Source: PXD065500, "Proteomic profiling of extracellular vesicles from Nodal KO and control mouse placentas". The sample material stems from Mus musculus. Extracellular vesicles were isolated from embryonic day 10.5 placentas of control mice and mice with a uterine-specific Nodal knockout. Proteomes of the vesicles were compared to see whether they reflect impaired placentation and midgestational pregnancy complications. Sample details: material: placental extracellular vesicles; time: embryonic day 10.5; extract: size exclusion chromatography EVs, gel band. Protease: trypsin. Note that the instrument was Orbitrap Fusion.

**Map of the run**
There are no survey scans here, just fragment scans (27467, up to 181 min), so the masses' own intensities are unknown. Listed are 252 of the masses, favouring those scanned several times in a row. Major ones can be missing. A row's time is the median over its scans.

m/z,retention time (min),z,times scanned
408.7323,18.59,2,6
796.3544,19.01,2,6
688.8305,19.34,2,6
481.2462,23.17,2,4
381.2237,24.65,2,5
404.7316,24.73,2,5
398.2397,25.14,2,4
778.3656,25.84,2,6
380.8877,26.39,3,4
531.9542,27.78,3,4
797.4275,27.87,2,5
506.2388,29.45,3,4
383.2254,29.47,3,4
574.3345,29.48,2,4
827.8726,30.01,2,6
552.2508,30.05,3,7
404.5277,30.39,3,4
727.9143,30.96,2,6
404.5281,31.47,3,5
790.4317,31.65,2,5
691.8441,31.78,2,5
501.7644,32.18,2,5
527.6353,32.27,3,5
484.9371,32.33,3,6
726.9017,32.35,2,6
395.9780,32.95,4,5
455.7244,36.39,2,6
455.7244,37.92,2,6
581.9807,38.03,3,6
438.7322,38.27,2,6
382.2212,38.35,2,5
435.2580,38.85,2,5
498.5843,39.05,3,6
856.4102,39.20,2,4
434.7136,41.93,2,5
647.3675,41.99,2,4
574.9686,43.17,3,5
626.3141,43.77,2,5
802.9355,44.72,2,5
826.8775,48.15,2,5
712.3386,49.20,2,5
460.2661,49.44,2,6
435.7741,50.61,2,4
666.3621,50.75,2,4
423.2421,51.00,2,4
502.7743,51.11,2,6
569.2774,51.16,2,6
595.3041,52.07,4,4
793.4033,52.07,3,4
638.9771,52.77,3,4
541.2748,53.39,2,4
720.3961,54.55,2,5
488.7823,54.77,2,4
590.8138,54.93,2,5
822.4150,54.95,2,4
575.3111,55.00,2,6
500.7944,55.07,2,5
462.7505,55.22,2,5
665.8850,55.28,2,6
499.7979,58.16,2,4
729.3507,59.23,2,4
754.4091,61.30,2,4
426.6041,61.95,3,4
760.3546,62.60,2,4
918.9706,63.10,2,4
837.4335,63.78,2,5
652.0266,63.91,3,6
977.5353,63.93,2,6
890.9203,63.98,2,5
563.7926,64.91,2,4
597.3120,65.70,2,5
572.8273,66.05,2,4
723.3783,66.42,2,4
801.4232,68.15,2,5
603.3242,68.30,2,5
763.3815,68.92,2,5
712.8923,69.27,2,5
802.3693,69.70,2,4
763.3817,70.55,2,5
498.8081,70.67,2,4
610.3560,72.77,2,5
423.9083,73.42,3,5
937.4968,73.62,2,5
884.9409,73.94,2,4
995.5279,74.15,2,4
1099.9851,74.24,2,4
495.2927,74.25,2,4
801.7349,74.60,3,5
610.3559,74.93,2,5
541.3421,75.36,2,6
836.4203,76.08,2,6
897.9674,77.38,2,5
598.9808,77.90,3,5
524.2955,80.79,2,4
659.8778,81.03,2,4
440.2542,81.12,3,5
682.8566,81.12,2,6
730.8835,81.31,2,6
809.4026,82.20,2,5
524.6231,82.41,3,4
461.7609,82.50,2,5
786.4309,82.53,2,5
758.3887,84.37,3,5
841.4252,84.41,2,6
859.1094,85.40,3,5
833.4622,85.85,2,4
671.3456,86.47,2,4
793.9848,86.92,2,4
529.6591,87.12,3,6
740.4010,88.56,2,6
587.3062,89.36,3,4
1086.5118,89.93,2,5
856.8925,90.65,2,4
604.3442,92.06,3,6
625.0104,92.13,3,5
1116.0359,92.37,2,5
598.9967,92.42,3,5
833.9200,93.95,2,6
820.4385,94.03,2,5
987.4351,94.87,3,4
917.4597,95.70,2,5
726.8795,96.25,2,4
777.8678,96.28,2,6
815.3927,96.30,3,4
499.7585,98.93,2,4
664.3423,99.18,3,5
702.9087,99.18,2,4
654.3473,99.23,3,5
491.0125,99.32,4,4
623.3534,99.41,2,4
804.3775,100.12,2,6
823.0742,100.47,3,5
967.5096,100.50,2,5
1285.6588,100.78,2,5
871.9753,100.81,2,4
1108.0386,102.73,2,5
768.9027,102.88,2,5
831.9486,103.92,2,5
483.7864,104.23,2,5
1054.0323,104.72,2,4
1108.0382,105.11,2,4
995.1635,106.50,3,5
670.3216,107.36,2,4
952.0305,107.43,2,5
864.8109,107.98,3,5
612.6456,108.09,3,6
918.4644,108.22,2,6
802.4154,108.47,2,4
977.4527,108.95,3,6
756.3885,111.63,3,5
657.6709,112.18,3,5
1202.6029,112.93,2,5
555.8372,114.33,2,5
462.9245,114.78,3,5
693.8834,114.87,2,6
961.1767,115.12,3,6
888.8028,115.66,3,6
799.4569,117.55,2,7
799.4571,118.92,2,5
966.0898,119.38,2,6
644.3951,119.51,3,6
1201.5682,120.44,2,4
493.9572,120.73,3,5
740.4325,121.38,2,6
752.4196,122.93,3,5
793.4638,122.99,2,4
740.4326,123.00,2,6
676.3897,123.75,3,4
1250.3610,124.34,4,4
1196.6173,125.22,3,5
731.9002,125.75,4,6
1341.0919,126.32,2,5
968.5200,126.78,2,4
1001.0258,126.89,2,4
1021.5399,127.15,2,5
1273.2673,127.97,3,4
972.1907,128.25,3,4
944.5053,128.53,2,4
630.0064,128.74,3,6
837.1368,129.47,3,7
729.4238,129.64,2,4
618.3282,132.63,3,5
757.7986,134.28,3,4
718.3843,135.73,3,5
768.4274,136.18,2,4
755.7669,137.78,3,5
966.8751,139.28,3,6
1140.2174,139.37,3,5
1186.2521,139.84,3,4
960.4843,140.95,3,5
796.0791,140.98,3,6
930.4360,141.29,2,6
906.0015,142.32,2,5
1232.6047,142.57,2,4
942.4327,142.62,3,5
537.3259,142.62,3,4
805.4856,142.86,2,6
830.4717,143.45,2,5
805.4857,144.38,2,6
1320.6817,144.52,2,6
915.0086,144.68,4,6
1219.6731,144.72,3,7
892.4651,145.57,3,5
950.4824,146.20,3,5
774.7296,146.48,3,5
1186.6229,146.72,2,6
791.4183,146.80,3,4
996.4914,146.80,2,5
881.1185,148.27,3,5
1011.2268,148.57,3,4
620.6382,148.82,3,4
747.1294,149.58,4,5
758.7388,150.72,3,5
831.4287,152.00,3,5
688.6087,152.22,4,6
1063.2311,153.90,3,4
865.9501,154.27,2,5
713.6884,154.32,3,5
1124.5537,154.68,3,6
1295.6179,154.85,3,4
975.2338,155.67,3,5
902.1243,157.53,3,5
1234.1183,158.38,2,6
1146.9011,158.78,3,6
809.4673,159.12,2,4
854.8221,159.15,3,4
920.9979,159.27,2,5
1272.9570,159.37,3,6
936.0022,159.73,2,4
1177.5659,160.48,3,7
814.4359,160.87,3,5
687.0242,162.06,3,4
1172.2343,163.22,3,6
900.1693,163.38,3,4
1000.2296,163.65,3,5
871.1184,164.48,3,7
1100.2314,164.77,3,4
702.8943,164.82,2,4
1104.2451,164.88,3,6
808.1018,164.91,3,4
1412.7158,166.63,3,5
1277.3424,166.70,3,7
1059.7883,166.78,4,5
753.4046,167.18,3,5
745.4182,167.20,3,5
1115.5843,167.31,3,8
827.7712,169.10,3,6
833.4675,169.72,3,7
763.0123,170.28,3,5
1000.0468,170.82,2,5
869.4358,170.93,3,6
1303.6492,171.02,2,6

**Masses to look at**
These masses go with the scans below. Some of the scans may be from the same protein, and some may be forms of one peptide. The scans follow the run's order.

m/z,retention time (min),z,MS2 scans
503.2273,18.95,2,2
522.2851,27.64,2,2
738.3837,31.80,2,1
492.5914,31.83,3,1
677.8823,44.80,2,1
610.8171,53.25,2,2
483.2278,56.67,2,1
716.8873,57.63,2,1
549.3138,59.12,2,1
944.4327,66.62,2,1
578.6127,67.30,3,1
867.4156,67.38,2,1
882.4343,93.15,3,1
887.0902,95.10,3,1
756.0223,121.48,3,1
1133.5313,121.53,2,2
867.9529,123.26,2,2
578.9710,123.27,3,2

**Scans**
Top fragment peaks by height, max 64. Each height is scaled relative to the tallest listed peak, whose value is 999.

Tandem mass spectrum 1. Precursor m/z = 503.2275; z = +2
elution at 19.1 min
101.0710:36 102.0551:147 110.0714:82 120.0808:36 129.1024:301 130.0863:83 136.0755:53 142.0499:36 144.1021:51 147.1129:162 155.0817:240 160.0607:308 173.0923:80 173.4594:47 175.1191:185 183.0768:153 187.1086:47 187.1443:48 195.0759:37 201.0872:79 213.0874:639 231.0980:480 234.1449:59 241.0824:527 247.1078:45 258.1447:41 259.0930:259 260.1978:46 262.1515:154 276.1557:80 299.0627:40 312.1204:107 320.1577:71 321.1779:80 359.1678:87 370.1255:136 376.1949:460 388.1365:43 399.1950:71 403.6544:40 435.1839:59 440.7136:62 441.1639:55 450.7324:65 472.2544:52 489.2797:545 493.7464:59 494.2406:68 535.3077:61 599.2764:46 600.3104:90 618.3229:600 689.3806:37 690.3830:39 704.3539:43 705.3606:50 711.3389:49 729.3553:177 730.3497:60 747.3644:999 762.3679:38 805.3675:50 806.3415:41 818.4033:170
Explained peaks:
102.0551  a1
175.1191  y1
231.0980  a2
241.0824  b2-H2O
259.0930  b2
262.1515  y2
359.1678  y4-NH3
370.1255  b3-H2O
376.1949  y4
388.1365  b3
600.3104  y6-H2O
618.3229  y6
729.3553  y7-H2O
730.3497  y7-H2O M+1
747.3644  y7
Leading candidate: EEELEGGSR
Posterior probability: 70%
Also possible: EEEELGGSR (30%)
Two adjacent residues could be the other way round.

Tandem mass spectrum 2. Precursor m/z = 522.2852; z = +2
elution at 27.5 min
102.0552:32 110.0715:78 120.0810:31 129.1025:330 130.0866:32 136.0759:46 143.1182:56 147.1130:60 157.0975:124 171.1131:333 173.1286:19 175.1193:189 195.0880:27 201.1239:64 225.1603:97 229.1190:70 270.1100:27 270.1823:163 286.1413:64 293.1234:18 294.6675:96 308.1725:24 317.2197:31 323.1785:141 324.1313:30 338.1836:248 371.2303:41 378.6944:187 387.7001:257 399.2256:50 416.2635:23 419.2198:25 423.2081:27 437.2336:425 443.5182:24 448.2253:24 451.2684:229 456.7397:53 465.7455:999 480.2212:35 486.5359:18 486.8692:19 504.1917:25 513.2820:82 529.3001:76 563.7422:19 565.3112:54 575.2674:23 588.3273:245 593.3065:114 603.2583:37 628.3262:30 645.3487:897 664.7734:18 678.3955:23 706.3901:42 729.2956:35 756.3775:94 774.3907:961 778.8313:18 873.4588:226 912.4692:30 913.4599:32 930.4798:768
Explained peaks:
102.0552  imm E
110.0715  imm H
129.1025  int(GV-CO)
136.0759  imm Y
143.1182  a2
157.0975  int(GV)
171.1131  b2
175.1193  y1
195.0880  int(GH)
201.1239  int(VE-CO)
229.1190  int(VE)
270.1823  b3
286.1413  int(GVE)
294.6675  y4²⁺
308.1725  int(GHI)
323.1785  y5²⁺
324.1313  int(EGH)
338.1836  y2
371.2303  a4
378.6944  y6-H2O²⁺
387.7001  y6²⁺
399.2256  b4
437.2336  y7²⁺
451.2684  y3
456.7397  y8-H2O²⁺
465.7455  y8²⁺
513.2820  prec-H2O²⁺
565.3112  a6
588.3273  y4
593.3065  b6
628.3262  y5-NH3
645.3487  y5
678.3955  a7
706.3901  b7
756.3775  y6-H2O
774.3907  y6
873.4588  y7
912.4692  y8-H2O
913.4599  y8-NH3
930.4798  y8
Leading candidate: IGVEGHIYR
Posterior probability: 99%

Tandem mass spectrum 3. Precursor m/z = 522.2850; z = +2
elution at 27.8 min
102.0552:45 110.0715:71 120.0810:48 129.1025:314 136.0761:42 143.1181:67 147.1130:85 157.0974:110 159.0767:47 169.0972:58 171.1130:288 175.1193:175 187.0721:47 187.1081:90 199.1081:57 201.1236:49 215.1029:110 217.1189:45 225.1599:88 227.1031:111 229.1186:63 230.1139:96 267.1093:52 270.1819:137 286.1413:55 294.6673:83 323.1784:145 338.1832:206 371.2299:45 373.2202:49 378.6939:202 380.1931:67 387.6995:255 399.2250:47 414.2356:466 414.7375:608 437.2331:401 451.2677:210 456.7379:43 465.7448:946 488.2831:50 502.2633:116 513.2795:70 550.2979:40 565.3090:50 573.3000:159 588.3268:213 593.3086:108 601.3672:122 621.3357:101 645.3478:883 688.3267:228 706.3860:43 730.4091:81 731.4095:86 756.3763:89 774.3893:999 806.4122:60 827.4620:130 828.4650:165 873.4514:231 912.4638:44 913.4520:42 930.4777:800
Same precursor as scan 2 and at about the same time. The peaks in common include that scan's y4²⁺, y5, y5²⁺, y6, y6²⁺, y7²⁺, y8 and y8²⁺.
Explained peaks:
102.0552  imm E
110.0715  imm H
129.1025  int(GV-CO)
136.0761  imm Y
143.1181  a2
157.0974  int(GV)
159.0767  int(EG-CO)
171.1130  b2
175.1193  y1
187.0721  int(EG)
201.1236  int(VE-CO)
229.1186  int(VE)
270.1819  b3
286.1413  int(GVE)
294.6673  y4²⁺
323.1784  y5²⁺
338.1832  y2
371.2299  a4
378.6939  y6-H2O²⁺
387.6995  y6²⁺
399.2250  b4
437.2331  y7²⁺
451.2677  y3
456.7379  y8-H2O²⁺
465.7448  y8²⁺
513.2795  prec-H2O²⁺
565.3090  a6
588.3268  y4
593.3086  b6
645.3478  y5
706.3860  b7
756.3763  y6-H2O
774.3893  y6
912.4638  y8-H2O
913.4520  y8-NH3
930.4777  y8
Leading candidate: IGVEGHIYR
Posterior probability: 99%

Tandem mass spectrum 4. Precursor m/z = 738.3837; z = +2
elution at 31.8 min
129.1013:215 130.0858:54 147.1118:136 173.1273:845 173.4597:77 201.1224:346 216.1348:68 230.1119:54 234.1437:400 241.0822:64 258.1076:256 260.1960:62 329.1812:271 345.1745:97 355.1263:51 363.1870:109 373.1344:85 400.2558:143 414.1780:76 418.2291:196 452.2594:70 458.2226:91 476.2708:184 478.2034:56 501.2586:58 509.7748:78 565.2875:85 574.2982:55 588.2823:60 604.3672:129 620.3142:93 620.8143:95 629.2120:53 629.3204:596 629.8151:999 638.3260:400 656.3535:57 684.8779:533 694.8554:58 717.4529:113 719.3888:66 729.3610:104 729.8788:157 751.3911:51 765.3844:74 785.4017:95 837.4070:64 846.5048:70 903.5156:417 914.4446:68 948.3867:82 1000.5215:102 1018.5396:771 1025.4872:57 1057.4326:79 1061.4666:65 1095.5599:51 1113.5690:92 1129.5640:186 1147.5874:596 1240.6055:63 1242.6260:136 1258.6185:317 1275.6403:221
Explained peaks:
129.1013  y1-H2O
130.0858  y1-NH3
147.1118  y1
173.1273  a2
201.1224  b2
216.1348  y2-H2O
230.1119  int(QE-CO)
234.1437  y2
258.1076  int(QE)
329.1812  b3
345.1745  y3-H2O
355.1263  int(QEN(+0.98)-H2O)
363.1870  y3
373.1344  int(QEN(+0.98))
452.2594  y8²⁺
458.2226  b4
476.2708  y4
501.2586  y9-NH3²⁺
509.7748  y9²⁺
565.2875  y10-H2O²⁺
574.2982  y10²⁺
604.3672  y5
629.3204  y11-H2O²⁺
629.8151  y11-NH3²⁺
638.3260  y11²⁺
694.8554  y12²⁺
717.4529  y6
729.8788  prec-NH3²⁺
846.5048  y7
903.5156  y8
1018.5396  y9
1095.5599  b10-H2O
1113.5690  b10
1129.5640  y10-H2O
1147.5874  y10
1242.6260  b11
1258.6185  y11-NH3
1275.6403  y11
Leading candidate: SIQEN(+0.98)GELKIESK
Posterior probability: 99%

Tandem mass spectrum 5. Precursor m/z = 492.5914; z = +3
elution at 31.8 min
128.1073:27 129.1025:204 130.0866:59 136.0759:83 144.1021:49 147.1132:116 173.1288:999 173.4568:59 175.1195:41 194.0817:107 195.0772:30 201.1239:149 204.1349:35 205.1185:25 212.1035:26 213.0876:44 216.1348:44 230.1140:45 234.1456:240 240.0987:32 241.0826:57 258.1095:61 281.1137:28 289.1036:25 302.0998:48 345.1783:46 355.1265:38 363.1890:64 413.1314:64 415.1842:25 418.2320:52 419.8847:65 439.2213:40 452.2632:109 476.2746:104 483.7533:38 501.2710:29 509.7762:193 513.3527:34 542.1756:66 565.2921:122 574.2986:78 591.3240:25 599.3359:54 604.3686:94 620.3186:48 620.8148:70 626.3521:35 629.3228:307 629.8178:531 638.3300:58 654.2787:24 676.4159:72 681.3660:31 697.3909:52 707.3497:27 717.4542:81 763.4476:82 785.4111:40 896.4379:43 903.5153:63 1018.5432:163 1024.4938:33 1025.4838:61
The same neutral mass as scan 4, at another charge and at about the same time. Shared peaks include that scan's y5, y6, y8, y8²⁺, y9, y9²⁺, y10²⁺ and y11²⁺.
Explained peaks:
129.1025  y1-H2O
130.0866  y1-NH3
147.1132  y1
173.1288  a2
201.1239  b2
216.1348  y2-H2O
230.1140  int(QE-CO)
234.1456  y2
240.0987  int(QE-H2O)
258.1095  int(QE)
302.0998  int(EN(+0.98)G)
345.1783  y3-H2O
363.1890  y3
415.1842  int(N(+0.98)GEL)
452.2632  y8²⁺
476.2746  y4
509.7762  y9²⁺
565.2921  y10-H2O²⁺
574.2986  y10²⁺
604.3686  y5
629.3228  y11-H2O²⁺
629.8178  y11-NH3²⁺
638.3300  y11²⁺
717.4542  y6
903.5153  y8
1018.5432  y9
Leading candidate: SIQEN(+0.98)GELKIESK
Posterior probability: 99%

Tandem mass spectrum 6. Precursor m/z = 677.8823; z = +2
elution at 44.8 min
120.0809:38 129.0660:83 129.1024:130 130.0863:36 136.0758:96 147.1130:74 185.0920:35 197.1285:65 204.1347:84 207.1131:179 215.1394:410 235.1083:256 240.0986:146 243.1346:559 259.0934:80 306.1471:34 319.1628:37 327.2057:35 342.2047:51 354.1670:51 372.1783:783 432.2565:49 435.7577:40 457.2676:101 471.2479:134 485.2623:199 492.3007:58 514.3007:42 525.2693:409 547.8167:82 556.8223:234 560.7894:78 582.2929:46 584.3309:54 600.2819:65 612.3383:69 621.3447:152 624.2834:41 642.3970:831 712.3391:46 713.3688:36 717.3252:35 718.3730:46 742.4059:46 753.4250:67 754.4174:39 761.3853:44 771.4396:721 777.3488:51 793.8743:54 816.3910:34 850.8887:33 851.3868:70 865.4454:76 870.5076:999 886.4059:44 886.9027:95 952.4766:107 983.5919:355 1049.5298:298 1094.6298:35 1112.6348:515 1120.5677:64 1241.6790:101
Explained peaks:
129.1024  y1-H2O
130.0863  y1-NH3
147.1130  y1
215.1394  a2
243.1346  b2
259.0934  int(EE)
342.2047  int(EIV)
354.1670  b3-H2O
372.1783  b3
432.2565  y3
435.7577  y7²⁺
457.2676  a4
471.2479  int(EEIV)
485.2623  b4
492.3007  y8²⁺
547.8167  y9-H2O²⁺
556.8223  y9²⁺
584.3309  b5
612.3383  y10-H2O²⁺
621.3447  y10²⁺
642.3970  y5
713.3688  b6
753.4250  y6-H2O
754.4174  y6-NH3
771.4396  y6
870.5076  y7
983.5919  y8
1094.6298  y9-H2O
1112.6348  y9
1241.6790  y10
Leading candidate: IEEIVEPLREK
Posterior probability: 99%

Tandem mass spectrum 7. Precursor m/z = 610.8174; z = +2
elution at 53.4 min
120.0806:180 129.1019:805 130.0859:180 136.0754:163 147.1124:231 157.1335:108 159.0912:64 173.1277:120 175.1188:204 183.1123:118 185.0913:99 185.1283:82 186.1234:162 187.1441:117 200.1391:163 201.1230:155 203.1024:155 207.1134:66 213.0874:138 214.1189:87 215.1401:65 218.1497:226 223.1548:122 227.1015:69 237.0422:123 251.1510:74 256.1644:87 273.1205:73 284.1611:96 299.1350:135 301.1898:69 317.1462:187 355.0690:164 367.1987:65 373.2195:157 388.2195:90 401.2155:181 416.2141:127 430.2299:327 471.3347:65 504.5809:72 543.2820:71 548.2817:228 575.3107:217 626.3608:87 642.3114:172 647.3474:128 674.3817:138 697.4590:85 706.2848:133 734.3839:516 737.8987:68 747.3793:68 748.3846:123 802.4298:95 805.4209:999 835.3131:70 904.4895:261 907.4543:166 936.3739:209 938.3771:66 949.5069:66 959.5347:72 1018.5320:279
Explained peaks:
120.0806  imm F
175.1188  y1
185.0913  b2-H2O
203.1024  b2
299.1350  b3-H2O
317.1462  b3
388.2195  a4
401.2155  y3
416.2141  b4
548.2817  y4
647.3474  y5
734.3839  y6
805.4209  y7
904.4895  y8
1018.5320  y9
Leading candidate: TTNVASVFPER
Posterior probability: 99%

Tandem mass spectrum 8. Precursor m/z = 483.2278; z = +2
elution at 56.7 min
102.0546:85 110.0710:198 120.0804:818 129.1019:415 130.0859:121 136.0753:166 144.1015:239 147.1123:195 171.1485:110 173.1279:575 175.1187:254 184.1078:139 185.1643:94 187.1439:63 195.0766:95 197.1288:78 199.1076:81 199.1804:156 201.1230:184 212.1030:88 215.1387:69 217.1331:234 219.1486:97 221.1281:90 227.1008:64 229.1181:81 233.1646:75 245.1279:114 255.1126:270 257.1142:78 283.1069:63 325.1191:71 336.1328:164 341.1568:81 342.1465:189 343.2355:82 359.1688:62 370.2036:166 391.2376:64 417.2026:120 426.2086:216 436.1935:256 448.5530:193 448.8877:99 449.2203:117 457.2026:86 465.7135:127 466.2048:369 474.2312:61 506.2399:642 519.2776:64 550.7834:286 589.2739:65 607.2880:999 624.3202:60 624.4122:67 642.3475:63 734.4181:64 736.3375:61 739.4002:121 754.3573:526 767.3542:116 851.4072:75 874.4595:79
Explained peaks:
120.0804  imm F
175.1187  y1
184.1078  a2
195.0766  b2-NH3
212.1030  b2
217.1331  int(PF-CO)
245.1279  int(PF)
336.1328  y2
341.1568  b3-H2O
342.1465  b3-NH3
359.1688  b3
417.2026  y7-H2O²⁺
426.2086  y7²⁺
449.2203  y3
506.2399  y4
589.2739  y5-H2O
607.2880  y5
736.3375  y6-H2O
754.3573  y6
851.4072  y7
Leading candidate: NPFTGLC[+58.0055]R
Posterior probability: 90%

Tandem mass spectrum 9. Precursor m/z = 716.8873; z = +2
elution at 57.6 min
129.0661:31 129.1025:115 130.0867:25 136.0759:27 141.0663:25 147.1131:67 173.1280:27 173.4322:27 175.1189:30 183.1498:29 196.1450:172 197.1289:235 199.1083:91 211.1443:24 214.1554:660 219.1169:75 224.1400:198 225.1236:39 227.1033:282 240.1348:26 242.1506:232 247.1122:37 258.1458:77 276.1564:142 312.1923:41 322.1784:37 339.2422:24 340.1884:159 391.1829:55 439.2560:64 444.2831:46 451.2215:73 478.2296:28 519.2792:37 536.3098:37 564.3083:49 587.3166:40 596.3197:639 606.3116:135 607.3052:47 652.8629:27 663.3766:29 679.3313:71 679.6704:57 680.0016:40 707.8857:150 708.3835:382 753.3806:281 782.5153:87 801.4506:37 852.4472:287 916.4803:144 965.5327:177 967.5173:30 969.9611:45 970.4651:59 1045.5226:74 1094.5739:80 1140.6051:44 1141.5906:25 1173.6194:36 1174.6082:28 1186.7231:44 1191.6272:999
Explained peaks:
129.1025  y1-H2O
130.0867  y1-NH3
147.1131  y1
183.1498  int(LP-CO)
199.1083  int(PE-CO)
211.1443  int(LP)
214.1554  a2
224.1400  b2-H2O
225.1236  b2-NH3
227.1033  int(PE)
242.1506  b2
258.1458  y2-H2O
276.1564  y2
322.1784  b3-NH3
340.1884  int(LPE)
391.1829  y3
439.2560  int(PEIV)
451.2215  b4-NH3
478.2296  int(FSKD)
519.2792  y4
564.3083  b5-NH3
587.3166  y10-H2O²⁺
596.3197  y10²⁺
606.3116  y5
607.3052  y5 M+1
652.8629  y11²⁺
663.3766  b6-NH3
707.8857  prec-H2O²⁺
708.3835  prec-NH3²⁺
753.3806  y6
852.4472  y7
965.5327  y8
1094.5739  y9
1140.6051  b10-NH3
1141.5906  b10-NH3 M+1
1173.6194  y10-H2O
1174.6082  y10-NH3
1191.6272  y10
Leading candidate: QLPEIVFSKDEK
Posterior probability: 99%

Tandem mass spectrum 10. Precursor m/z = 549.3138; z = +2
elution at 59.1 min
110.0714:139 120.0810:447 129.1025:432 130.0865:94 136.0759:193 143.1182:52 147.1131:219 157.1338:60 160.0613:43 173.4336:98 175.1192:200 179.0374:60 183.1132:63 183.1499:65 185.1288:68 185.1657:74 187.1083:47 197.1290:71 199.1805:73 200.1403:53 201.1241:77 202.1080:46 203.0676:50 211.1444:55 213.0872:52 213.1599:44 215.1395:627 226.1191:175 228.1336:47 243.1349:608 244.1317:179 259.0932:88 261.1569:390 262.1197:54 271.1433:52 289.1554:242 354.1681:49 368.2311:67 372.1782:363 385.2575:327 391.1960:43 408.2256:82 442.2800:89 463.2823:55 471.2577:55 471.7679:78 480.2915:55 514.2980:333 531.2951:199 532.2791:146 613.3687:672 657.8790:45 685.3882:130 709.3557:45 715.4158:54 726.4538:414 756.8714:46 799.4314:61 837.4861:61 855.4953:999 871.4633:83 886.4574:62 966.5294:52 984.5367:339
Against scan 6, the neutral mass is about 257.14 Da lighter. Recurring here: that scan's b2 and b3. Moved by the same mass: scan 6's y3 to 175.1192 (y1 here), y5 to 385.2575 (y3 here), y6 to 514.2980 (y4 here), y7 to 613.3687 (y5 here), y8 to 726.4538 (y6 here).
Explained peaks:
175.1192  y1
183.1499  int(PL-CO)
185.1657  int(IV-CO)
211.1444  int(PL)
213.1599  int(IV)
215.1395  a2
243.1349  b2
259.0932  int(EE)
354.1681  b3-H2O
368.2311  y3-NH3
372.1782  b3
385.2575  y3
514.2980  y4
613.3687  y5
726.4538  y6
837.4861  y7-H2O
855.4953  y7
966.5294  y8-H2O
984.5367  y8
Leading candidate: IEEIVEPLR
Posterior probability: 99%

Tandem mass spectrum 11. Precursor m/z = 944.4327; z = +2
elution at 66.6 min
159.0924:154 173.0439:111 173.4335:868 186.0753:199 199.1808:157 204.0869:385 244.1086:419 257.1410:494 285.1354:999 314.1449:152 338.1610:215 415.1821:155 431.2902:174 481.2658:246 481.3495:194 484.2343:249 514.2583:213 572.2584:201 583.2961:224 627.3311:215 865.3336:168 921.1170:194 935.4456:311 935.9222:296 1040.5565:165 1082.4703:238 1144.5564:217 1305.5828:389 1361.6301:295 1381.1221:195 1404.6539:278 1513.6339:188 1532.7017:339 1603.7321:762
Explained peaks:
257.1410  a2
285.1354  b2
338.1610  b3-H2O
484.2343  b5
583.2961  b6
935.4456  prec-H2O²⁺
935.9222  prec-NH3²⁺
1144.5564  y9
1305.5828  y10
1404.6539  y11
1513.6339  b13
1532.7017  y13
1603.7321  y14
Leading candidate: HFAGAVC[+58.0055]YETTQFVEK
Posterior probability: 90%

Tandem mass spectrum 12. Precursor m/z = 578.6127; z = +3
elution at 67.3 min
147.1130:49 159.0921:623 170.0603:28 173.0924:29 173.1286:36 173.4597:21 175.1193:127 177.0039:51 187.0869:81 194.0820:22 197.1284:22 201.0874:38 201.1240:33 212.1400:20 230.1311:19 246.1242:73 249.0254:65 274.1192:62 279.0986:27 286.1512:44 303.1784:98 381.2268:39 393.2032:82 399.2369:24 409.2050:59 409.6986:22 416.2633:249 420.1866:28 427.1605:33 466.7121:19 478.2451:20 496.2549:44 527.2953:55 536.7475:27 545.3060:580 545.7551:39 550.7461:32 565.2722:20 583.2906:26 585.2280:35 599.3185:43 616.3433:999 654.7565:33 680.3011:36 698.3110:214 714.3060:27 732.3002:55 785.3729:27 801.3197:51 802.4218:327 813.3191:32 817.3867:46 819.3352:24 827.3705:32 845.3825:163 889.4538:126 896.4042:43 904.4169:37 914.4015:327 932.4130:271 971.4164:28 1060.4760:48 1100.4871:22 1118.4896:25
Explained peaks:
159.0921  imm W
173.0924  int(AE-CO)
173.1286  a2
175.1193  y1
201.0874  int(AE)
201.1240  b2
246.1242  int(SW-CO)
274.1192  int(SW)
286.1512  y2-NH3
303.1784  y2
393.2032  y6-NH3²⁺
399.2369  y3-NH3
416.2633  y3
427.1605  int(HSSD)
466.7121  b9²⁺
478.2451  b5-H2O
496.2549  b5
527.2953  y4-H2O
545.3060  y4
550.7461  b10-H2O²⁺
565.2722  b6-H2O
583.2906  b6
599.3185  y5-NH3
616.3433  y5
680.3011  b7-H2O
698.3110  b7
802.4218  y6
817.3867  a8
827.3705  b8-H2O
845.3825  b8
889.4538  y7
904.4169  a9
914.4015  b9-H2O
932.4130  b9
1100.4871  b10-H2O
1118.4896  b10
Leading candidate: ISAHSSDFSWAELQR
Posterior probability: 99%

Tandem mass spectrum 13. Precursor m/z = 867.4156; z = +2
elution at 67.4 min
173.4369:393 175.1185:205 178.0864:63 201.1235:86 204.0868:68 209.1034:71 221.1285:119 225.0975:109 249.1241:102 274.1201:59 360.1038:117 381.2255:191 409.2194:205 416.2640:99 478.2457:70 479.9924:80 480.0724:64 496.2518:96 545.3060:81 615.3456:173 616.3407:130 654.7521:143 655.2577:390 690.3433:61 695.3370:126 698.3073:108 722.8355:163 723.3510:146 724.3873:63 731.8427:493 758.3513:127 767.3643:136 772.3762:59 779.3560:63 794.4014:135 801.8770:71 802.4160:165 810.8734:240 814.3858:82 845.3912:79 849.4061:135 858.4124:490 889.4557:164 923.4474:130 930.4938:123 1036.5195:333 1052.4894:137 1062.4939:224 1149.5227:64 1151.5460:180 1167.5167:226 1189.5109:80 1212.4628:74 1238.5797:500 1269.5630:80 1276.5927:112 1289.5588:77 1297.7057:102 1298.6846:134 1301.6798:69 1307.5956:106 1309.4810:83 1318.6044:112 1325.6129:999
The same neutral mass as scan 12, at another charge and at about the same time. The peaks in common include scan 12's b7, b8, y1, y3, y4, y5, y6 and y7.
Explained peaks:
175.1185  y1
201.1235  b2
209.1034  int(AH)
225.0975  int(HS)
274.1201  int(SW)
381.2255  a4
409.2194  b4
416.2640  y3
478.2457  b5-H2O
496.2518  b5
545.3060  y4
616.3407  y5
698.3073  b7
722.8355  y12-H2O²⁺
731.8427  y12²⁺
758.3513  y13-H2O²⁺
767.3643  y13²⁺
801.8770  y14-H2O²⁺
802.4160  y6
810.8734  y14²⁺
845.3912  b8
858.4124  prec-H2O²⁺
889.4557  y7
1036.5195  y8
1151.5460  y9
1189.5109  b11
1238.5797  y10
1307.5956  y11-H2O
1325.6129  y11
Leading candidate: ISAHSSDFSWAELQR
Posterior probability: 99%

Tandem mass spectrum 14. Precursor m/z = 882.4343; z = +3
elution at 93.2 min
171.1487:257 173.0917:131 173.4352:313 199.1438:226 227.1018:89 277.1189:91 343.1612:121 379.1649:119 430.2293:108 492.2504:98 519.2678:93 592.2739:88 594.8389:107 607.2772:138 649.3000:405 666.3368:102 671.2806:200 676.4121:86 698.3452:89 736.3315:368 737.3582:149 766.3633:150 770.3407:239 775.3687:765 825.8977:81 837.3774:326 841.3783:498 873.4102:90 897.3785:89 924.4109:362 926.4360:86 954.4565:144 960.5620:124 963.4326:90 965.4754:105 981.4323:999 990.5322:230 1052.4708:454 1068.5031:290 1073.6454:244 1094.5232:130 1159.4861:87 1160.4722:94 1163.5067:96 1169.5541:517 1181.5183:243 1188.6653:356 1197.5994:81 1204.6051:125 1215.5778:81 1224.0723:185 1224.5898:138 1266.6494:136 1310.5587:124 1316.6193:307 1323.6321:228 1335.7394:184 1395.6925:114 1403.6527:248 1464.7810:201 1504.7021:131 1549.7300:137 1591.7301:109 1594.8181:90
Explained peaks:
171.1487  a2
199.1438  b2
277.1189  int(FE)
343.1612  int(NID)
592.2739  y5
594.8389  b12²⁺
649.3000  y6
676.4121  b7
736.3315  y7
837.3774  y8
924.4109  y9
960.5620  b10
963.4326  y10-H2O
981.4323  y10
1052.4708  y11
1073.6454  b11
1163.5067  y12-H2O
1181.5183  y12
1188.6653  b12
1215.5778  y24-NH3²⁺
1224.0723  y24²⁺
1224.5898  y24²⁺ M+1
1310.5587  y13
1335.7394  b13
1464.7810  b14
Leading candidate: VVAGVLHLGNIDFEEAGSTSGGC[+58.0055]NLK
Posterior probability: 90%

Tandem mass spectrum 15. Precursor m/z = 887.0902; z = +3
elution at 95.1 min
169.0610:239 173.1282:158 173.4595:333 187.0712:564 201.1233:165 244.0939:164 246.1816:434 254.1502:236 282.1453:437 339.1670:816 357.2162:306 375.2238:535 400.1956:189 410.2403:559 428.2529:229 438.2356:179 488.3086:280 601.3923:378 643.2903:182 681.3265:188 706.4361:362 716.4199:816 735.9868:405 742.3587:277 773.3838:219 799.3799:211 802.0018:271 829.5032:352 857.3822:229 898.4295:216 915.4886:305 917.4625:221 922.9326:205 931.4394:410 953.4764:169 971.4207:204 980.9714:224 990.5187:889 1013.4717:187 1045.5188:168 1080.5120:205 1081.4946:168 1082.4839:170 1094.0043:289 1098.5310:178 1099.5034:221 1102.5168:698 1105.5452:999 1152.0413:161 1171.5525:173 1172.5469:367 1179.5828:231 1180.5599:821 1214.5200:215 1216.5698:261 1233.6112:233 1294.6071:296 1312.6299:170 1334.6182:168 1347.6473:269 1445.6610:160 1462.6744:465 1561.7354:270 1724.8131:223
Explained peaks:
169.0610  b2-H2O
187.0712  b2
244.0939  int(NE)
246.1816  y2
282.1453  b3-H2O
339.1670  b4-H2O
357.2162  y3-H2O
375.2238  y3
400.1956  int(VHY)
438.2356  b5-H2O
488.3086  y4
601.3923  y5
681.3265  b7-H2O
716.4199  y6
829.5032  y7
931.4394  y15²⁺
980.9714  y16²⁺
990.5187  y8
1080.5120  b10-H2O
1081.4946  b10-NH3
1082.4839  b10-NH3 M+1
1094.0043  y18-NH3²⁺
1098.5310  b10
1102.5168  y18²⁺
1105.5452  y9
1152.0413  y19²⁺
1171.5525  y20-H2O²⁺
1179.5828  b11-H2O
1180.5599  y20²⁺
1216.5698  y10-NH3
1233.6112  y10
1294.6071  b12-H2O
1312.6299  b12
1347.6473  y11
1445.6610  y12-NH3
1462.6744  y12
1561.7354  y13
1724.8131  y14
Leading candidate: EGLGVNEVHYVDNQDC[+58.0055]IDLIEVK
Posterior probability: 90%

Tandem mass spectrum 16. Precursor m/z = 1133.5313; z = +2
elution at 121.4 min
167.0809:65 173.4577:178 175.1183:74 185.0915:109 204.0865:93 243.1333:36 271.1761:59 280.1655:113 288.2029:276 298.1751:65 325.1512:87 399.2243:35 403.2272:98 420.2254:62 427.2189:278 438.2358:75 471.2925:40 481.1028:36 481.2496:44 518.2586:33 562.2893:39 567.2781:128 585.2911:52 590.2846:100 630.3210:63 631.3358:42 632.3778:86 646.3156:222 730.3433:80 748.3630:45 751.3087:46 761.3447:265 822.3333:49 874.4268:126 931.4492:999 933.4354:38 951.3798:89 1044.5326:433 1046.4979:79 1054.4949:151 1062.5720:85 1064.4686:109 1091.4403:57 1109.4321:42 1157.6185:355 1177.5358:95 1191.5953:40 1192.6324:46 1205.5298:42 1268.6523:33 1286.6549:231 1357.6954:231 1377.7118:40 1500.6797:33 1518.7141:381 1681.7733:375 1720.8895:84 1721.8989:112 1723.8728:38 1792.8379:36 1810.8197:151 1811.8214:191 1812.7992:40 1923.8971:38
Explained peaks:
167.0809  int(PS-H2O)
175.1183  y1
185.0915  int(PS)
243.1333  int(LE)
271.1761  y2-NH3
280.1655  int(PSL-H2O)
288.2029  y2
298.1751  int(PSL)
325.1512  b4-H2O
399.2243  int(LGLD)
403.2272  y3
427.2189  int(PSLE)
438.2358  b5-H2O
518.2586  y4
567.2781  b6-H2O
585.2911  b6
590.2846  int(PSLEY)
646.3156  y5
730.3433  b7-H2O
761.3447  y6
874.4268  y7
931.4492  y8
1044.5326  y9
1054.4949  y18²⁺
1091.4403  b10-H2O
1109.4321  b10
1157.6185  y10
1268.6523  y11-H2O
1286.6549  y11
1357.6954  y12
1518.7141  y13
1681.7733  y14
1810.8197  y15
1811.8214  y15 M+1
1812.7992  y15 M+2
1923.8971  y16
Leading candidate: SAPSLEYC[+58.0055]AELLGLDQDDLR
Posterior probability: 90%

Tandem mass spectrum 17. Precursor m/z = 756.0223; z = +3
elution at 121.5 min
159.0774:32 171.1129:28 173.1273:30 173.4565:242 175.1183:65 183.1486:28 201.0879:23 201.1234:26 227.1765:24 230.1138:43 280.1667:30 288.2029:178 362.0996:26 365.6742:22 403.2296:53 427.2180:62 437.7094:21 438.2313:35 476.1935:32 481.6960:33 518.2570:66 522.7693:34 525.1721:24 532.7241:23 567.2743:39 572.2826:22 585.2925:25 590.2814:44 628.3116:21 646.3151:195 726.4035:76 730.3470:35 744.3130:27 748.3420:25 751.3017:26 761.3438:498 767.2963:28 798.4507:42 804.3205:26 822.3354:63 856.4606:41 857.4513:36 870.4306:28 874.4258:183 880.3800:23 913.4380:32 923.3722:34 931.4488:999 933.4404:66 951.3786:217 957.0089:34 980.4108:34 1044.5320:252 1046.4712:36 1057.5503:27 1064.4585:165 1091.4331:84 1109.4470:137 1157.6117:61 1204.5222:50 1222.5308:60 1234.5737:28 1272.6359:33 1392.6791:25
The same neutral mass as scan 16, in a different charge state and at about the same time. The peaks in common include that scan's y3, y4, y5, y6, y7, y8, y9 and y10.
Explained peaks:
159.0774  b2
171.1129  int(LG)
173.1273  int(SL-CO)
175.1183  y1
201.0879  int(AE)
201.1234  int(SL)
227.1765  int(LL)
288.2029  y2
362.0996  int(C[+58.0055]AE)
403.2296  y3
427.2180  int(PSLE)
438.2313  b5-H2O
518.2570  y4
522.7693  y9²⁺
525.1721  int(EYC[+58.0055]A)
567.2743  b6-H2O
585.2925  b6
590.2814  int(PSLEY)
646.3151  y5
730.3470  b7-H2O
744.3130  y6-NH3
751.3017  int(PSLEYC[+58.0055])
761.3438  y6
874.4258  y7
913.4380  y8-H2O
931.4488  y8
980.4108  b9
1044.5320  y9
1091.4331  b10-H2O
1109.4470  b10
1157.6117  y10
1204.5222  b11-H2O
1222.5308  b11
Leading candidate: SAPSLEYC[+58.0055]AELLGLDQDDLR
Posterior probability: 90%

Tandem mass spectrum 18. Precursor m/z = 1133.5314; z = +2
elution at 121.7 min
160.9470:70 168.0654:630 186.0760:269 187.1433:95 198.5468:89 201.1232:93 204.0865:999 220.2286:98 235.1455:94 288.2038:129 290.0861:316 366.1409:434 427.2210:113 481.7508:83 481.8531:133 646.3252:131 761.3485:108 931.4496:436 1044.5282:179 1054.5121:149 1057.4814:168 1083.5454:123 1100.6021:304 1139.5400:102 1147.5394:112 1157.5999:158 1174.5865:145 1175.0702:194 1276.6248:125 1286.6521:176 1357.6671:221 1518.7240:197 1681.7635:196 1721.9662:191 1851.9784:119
The same precursor as scan 16 and at about the same time. Shared peaks include that scan's y8, y9, y10, y11, y12, y13, y14 and y18²⁺.
Explained peaks:
288.2038  y2
427.2210  int(PSLE)
646.3252  y5
761.3485  y6
931.4496  y8
1044.5282  y9
1054.5121  y18²⁺
1157.5999  y10
1286.6521  y11
1357.6671  y12
1518.7240  y13
1681.7635  y14
Leading candidate: SAPSLEYC[+58.0055]AELLGLDQDDLR
Posterior probability: 90%

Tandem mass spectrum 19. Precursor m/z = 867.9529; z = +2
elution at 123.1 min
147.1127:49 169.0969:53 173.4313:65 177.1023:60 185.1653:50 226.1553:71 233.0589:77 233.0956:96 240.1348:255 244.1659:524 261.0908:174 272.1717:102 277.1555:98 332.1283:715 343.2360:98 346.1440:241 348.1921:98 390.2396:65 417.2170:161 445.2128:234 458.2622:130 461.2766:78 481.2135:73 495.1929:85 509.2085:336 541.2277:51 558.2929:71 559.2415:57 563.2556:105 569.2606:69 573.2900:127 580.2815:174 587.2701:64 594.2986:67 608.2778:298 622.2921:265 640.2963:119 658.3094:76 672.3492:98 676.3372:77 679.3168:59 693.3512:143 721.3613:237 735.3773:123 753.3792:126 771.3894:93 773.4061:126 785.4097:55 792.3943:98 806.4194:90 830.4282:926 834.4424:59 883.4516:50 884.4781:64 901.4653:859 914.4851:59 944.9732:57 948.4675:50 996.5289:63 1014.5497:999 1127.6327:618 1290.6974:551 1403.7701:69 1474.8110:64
Explained peaks:
147.1127  y1
226.1553  y2-H2O
233.0589  int(C[+58.0055]A)
233.0956  a2
244.1659  y2
261.0908  b2
277.1555  int(LY)
332.1283  b3
343.2360  y3
346.1440  int(C[+58.0055]AL)
348.1921  int(ALY)
390.2396  int(LYI)
417.2170  a4
445.2128  b4
458.2622  y4
461.2766  int(ALYI)
509.2085  int(C[+58.0055]ALY)
573.2900  y5
580.2815  a5
608.2778  b5
721.3613  b6
773.4061  y7
830.4282  y8
834.4424  b7
883.4516  y9-H2O
901.4653  y9
1014.5497  y10
1127.6327  y11
1290.6974  y12
1403.7701  y13
1474.8110  y14
Leading candidate: VC[+58.0055]ALYILAGTVDDVPK
Posterior probability: 90%

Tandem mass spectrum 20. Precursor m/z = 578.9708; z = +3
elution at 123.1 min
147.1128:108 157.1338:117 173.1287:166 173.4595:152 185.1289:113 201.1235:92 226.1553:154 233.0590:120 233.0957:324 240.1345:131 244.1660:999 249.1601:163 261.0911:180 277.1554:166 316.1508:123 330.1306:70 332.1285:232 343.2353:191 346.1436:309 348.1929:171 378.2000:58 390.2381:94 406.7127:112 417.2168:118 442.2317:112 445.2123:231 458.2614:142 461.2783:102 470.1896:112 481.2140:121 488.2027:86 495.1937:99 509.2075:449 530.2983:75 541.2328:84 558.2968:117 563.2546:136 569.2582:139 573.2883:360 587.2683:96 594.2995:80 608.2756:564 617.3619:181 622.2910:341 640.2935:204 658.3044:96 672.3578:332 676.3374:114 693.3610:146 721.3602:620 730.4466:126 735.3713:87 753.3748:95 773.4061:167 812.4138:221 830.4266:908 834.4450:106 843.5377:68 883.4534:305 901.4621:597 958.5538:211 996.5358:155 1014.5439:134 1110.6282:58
Same neutral mass as scan 19, in a different charge state and at about the same time. Recurring here: that scan's y2, y3, y4, y5, y7, y8, y9 and y10.
Explained peaks:
147.1128  y1
157.1338  int(AL-CO)
173.1287  int(TV-CO)
185.1289  int(AL)
201.1235  int(TV)
226.1553  y2-H2O
233.0590  int(C[+58.0055]A)
233.0957  a2
244.1660  y2
249.1601  int(LY-CO)
261.0911  b2
277.1554  int(LY)
316.1508  int(TVD)
330.1306  int(VDD)
332.1285  b3
343.2353  y3
346.1436  int(C[+58.0055]AL)
348.1929  int(ALY)
378.2000  y7-H2O²⁺
390.2381  int(LYI)
406.7127  y8-H2O²⁺
417.2168  a4
442.2317  y9-H2O²⁺
445.2123  b4
458.2614  y4
461.2783  int(ALYI)
509.2075  int(C[+58.0055]ALY)
573.2883  y5
608.2756  b5
672.3578  y6
693.3610  a6
721.3602  b6
773.4061  y7
812.4138  y8-H2O
830.4266  y8
834.4450  b7
883.4534  y9-H2O
901.4621  y9
996.5358  y10-H2O
1014.5439  y10
Leading candidate: VC[+58.0055]ALYILAGTVDDVPK
Posterior probability: 90%

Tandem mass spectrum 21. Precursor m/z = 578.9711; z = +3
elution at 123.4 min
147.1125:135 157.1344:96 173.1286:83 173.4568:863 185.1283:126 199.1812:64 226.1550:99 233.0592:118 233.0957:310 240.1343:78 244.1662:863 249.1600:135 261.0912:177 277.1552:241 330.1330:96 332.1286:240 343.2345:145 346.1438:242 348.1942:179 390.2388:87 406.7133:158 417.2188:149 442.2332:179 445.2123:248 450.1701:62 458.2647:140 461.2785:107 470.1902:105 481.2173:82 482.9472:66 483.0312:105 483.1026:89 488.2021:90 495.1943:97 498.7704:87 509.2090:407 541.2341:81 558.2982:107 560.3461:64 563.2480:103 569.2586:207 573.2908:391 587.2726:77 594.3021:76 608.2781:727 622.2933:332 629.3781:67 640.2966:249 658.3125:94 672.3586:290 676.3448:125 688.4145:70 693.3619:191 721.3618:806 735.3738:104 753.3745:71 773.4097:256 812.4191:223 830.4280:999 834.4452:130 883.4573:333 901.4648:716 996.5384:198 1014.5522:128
Same neutral mass as scan 19, at another charge and at about the same time. Shared peaks include scan 19's y2, y3, y4, y5, y7, y8, y9 and y10.
Explained peaks:
147.1125  y1
157.1344  int(AL-CO)
185.1283  int(AL)
226.1550  y2-H2O
233.0592  int(C[+58.0055]A)
233.0957  a2
244.1662  y2
249.1600  int(LY-CO)
261.0912  b2
277.1552  int(LY)
330.1330  int(VDD)
332.1286  b3
343.2345  y3
346.1438  int(C[+58.0055]AL)
348.1942  int(ALY)
390.2388  int(LYI)
406.7133  y8-H2O²⁺
417.2188  a4
442.2332  y9-H2O²⁺
445.2123  b4
458.2647  y4
461.2785  int(ALYI)
498.7704  y10-H2O²⁺
509.2090  int(C[+58.0055]ALY)
573.2908  y5
608.2781  b5
672.3586  y6
693.3619  a6
721.3618  b6
773.4097  y7
812.4191  y8-H2O
830.4280  y8
834.4452  b7
883.4573  y9-H2O
901.4648  y9
996.5384  y10-H2O
1014.5522  y10
Leading candidate: VC[+58.0055]ALYILAGTVDDVPK
Posterior probability: 90%

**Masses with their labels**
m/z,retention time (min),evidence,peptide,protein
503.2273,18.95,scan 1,EEELEGGSR (uncertain),"Als2, if the peptide is right"
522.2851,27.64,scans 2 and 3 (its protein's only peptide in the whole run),IGVEGHIYR,Erv3 (rests on one peptide)
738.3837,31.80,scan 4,SIQEN(+0.98)GELKIESK,Uxs1
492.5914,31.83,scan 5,SIQEN(+0.98)GELKIESK,Uxs1
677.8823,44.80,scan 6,IEEIVEPLREK,Uxs1
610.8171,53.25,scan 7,TTNVASVFPER,Gdpd2
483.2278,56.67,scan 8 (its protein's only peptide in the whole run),NPFTGLC[+58.0055]R,Daglb (rests on one peptide)
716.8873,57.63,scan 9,QLPEIVFSKDEK,Gpr107
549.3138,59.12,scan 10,IEEIVEPLR,Uxs1
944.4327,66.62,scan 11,HFAGAVC[+58.0055]YETTQFVEK,Myo6
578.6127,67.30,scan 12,ISAHSSDFSWAELQR,Gdpd2
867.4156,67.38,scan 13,ISAHSSDFSWAELQR,Gdpd2
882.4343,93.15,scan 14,VVAGVLHLGNIDFEEAGSTSGGC[+58.0055]NLK,Myo6
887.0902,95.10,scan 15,EGLGVNEVHYVDNQDC[+58.0055]IDLIEVK,Myo6
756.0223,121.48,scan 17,SAPSLEYC[+58.0055]AELLGLDQDDLR,Myo6
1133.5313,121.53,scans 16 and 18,SAPSLEYC[+58.0055]AELLGLDQDDLR,Myo6
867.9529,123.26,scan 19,VC[+58.0055]ALYILAGTVDDVPK,Mlec
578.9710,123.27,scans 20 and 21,VC[+58.0055]ALYILAGTVDDVPK,Mlec

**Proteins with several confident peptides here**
- Scans 4, 5, 6 and 10: 3 peptides of UDP-glucuronic acid decarboxylase 1 (Uxs1, Q91XL3). These scans cover residues 42-65 of its 420 residues.
- Scans 7, 12 and 13: 2 peptides of Glycerophosphoinositol inositolphosphodiesterase GDPD2 (Gdpd2, Q9ESM6). These scans cover residues 279-304 of its 539 residues.
- Scans 11, 14, 15, 16, 17 and 18: 4 peptides of Unconventional myosin-VI (Myo6, Q64331). These scans cover residues 340-365, 368-387, 499-521 and 581-596 of its 1262 residues.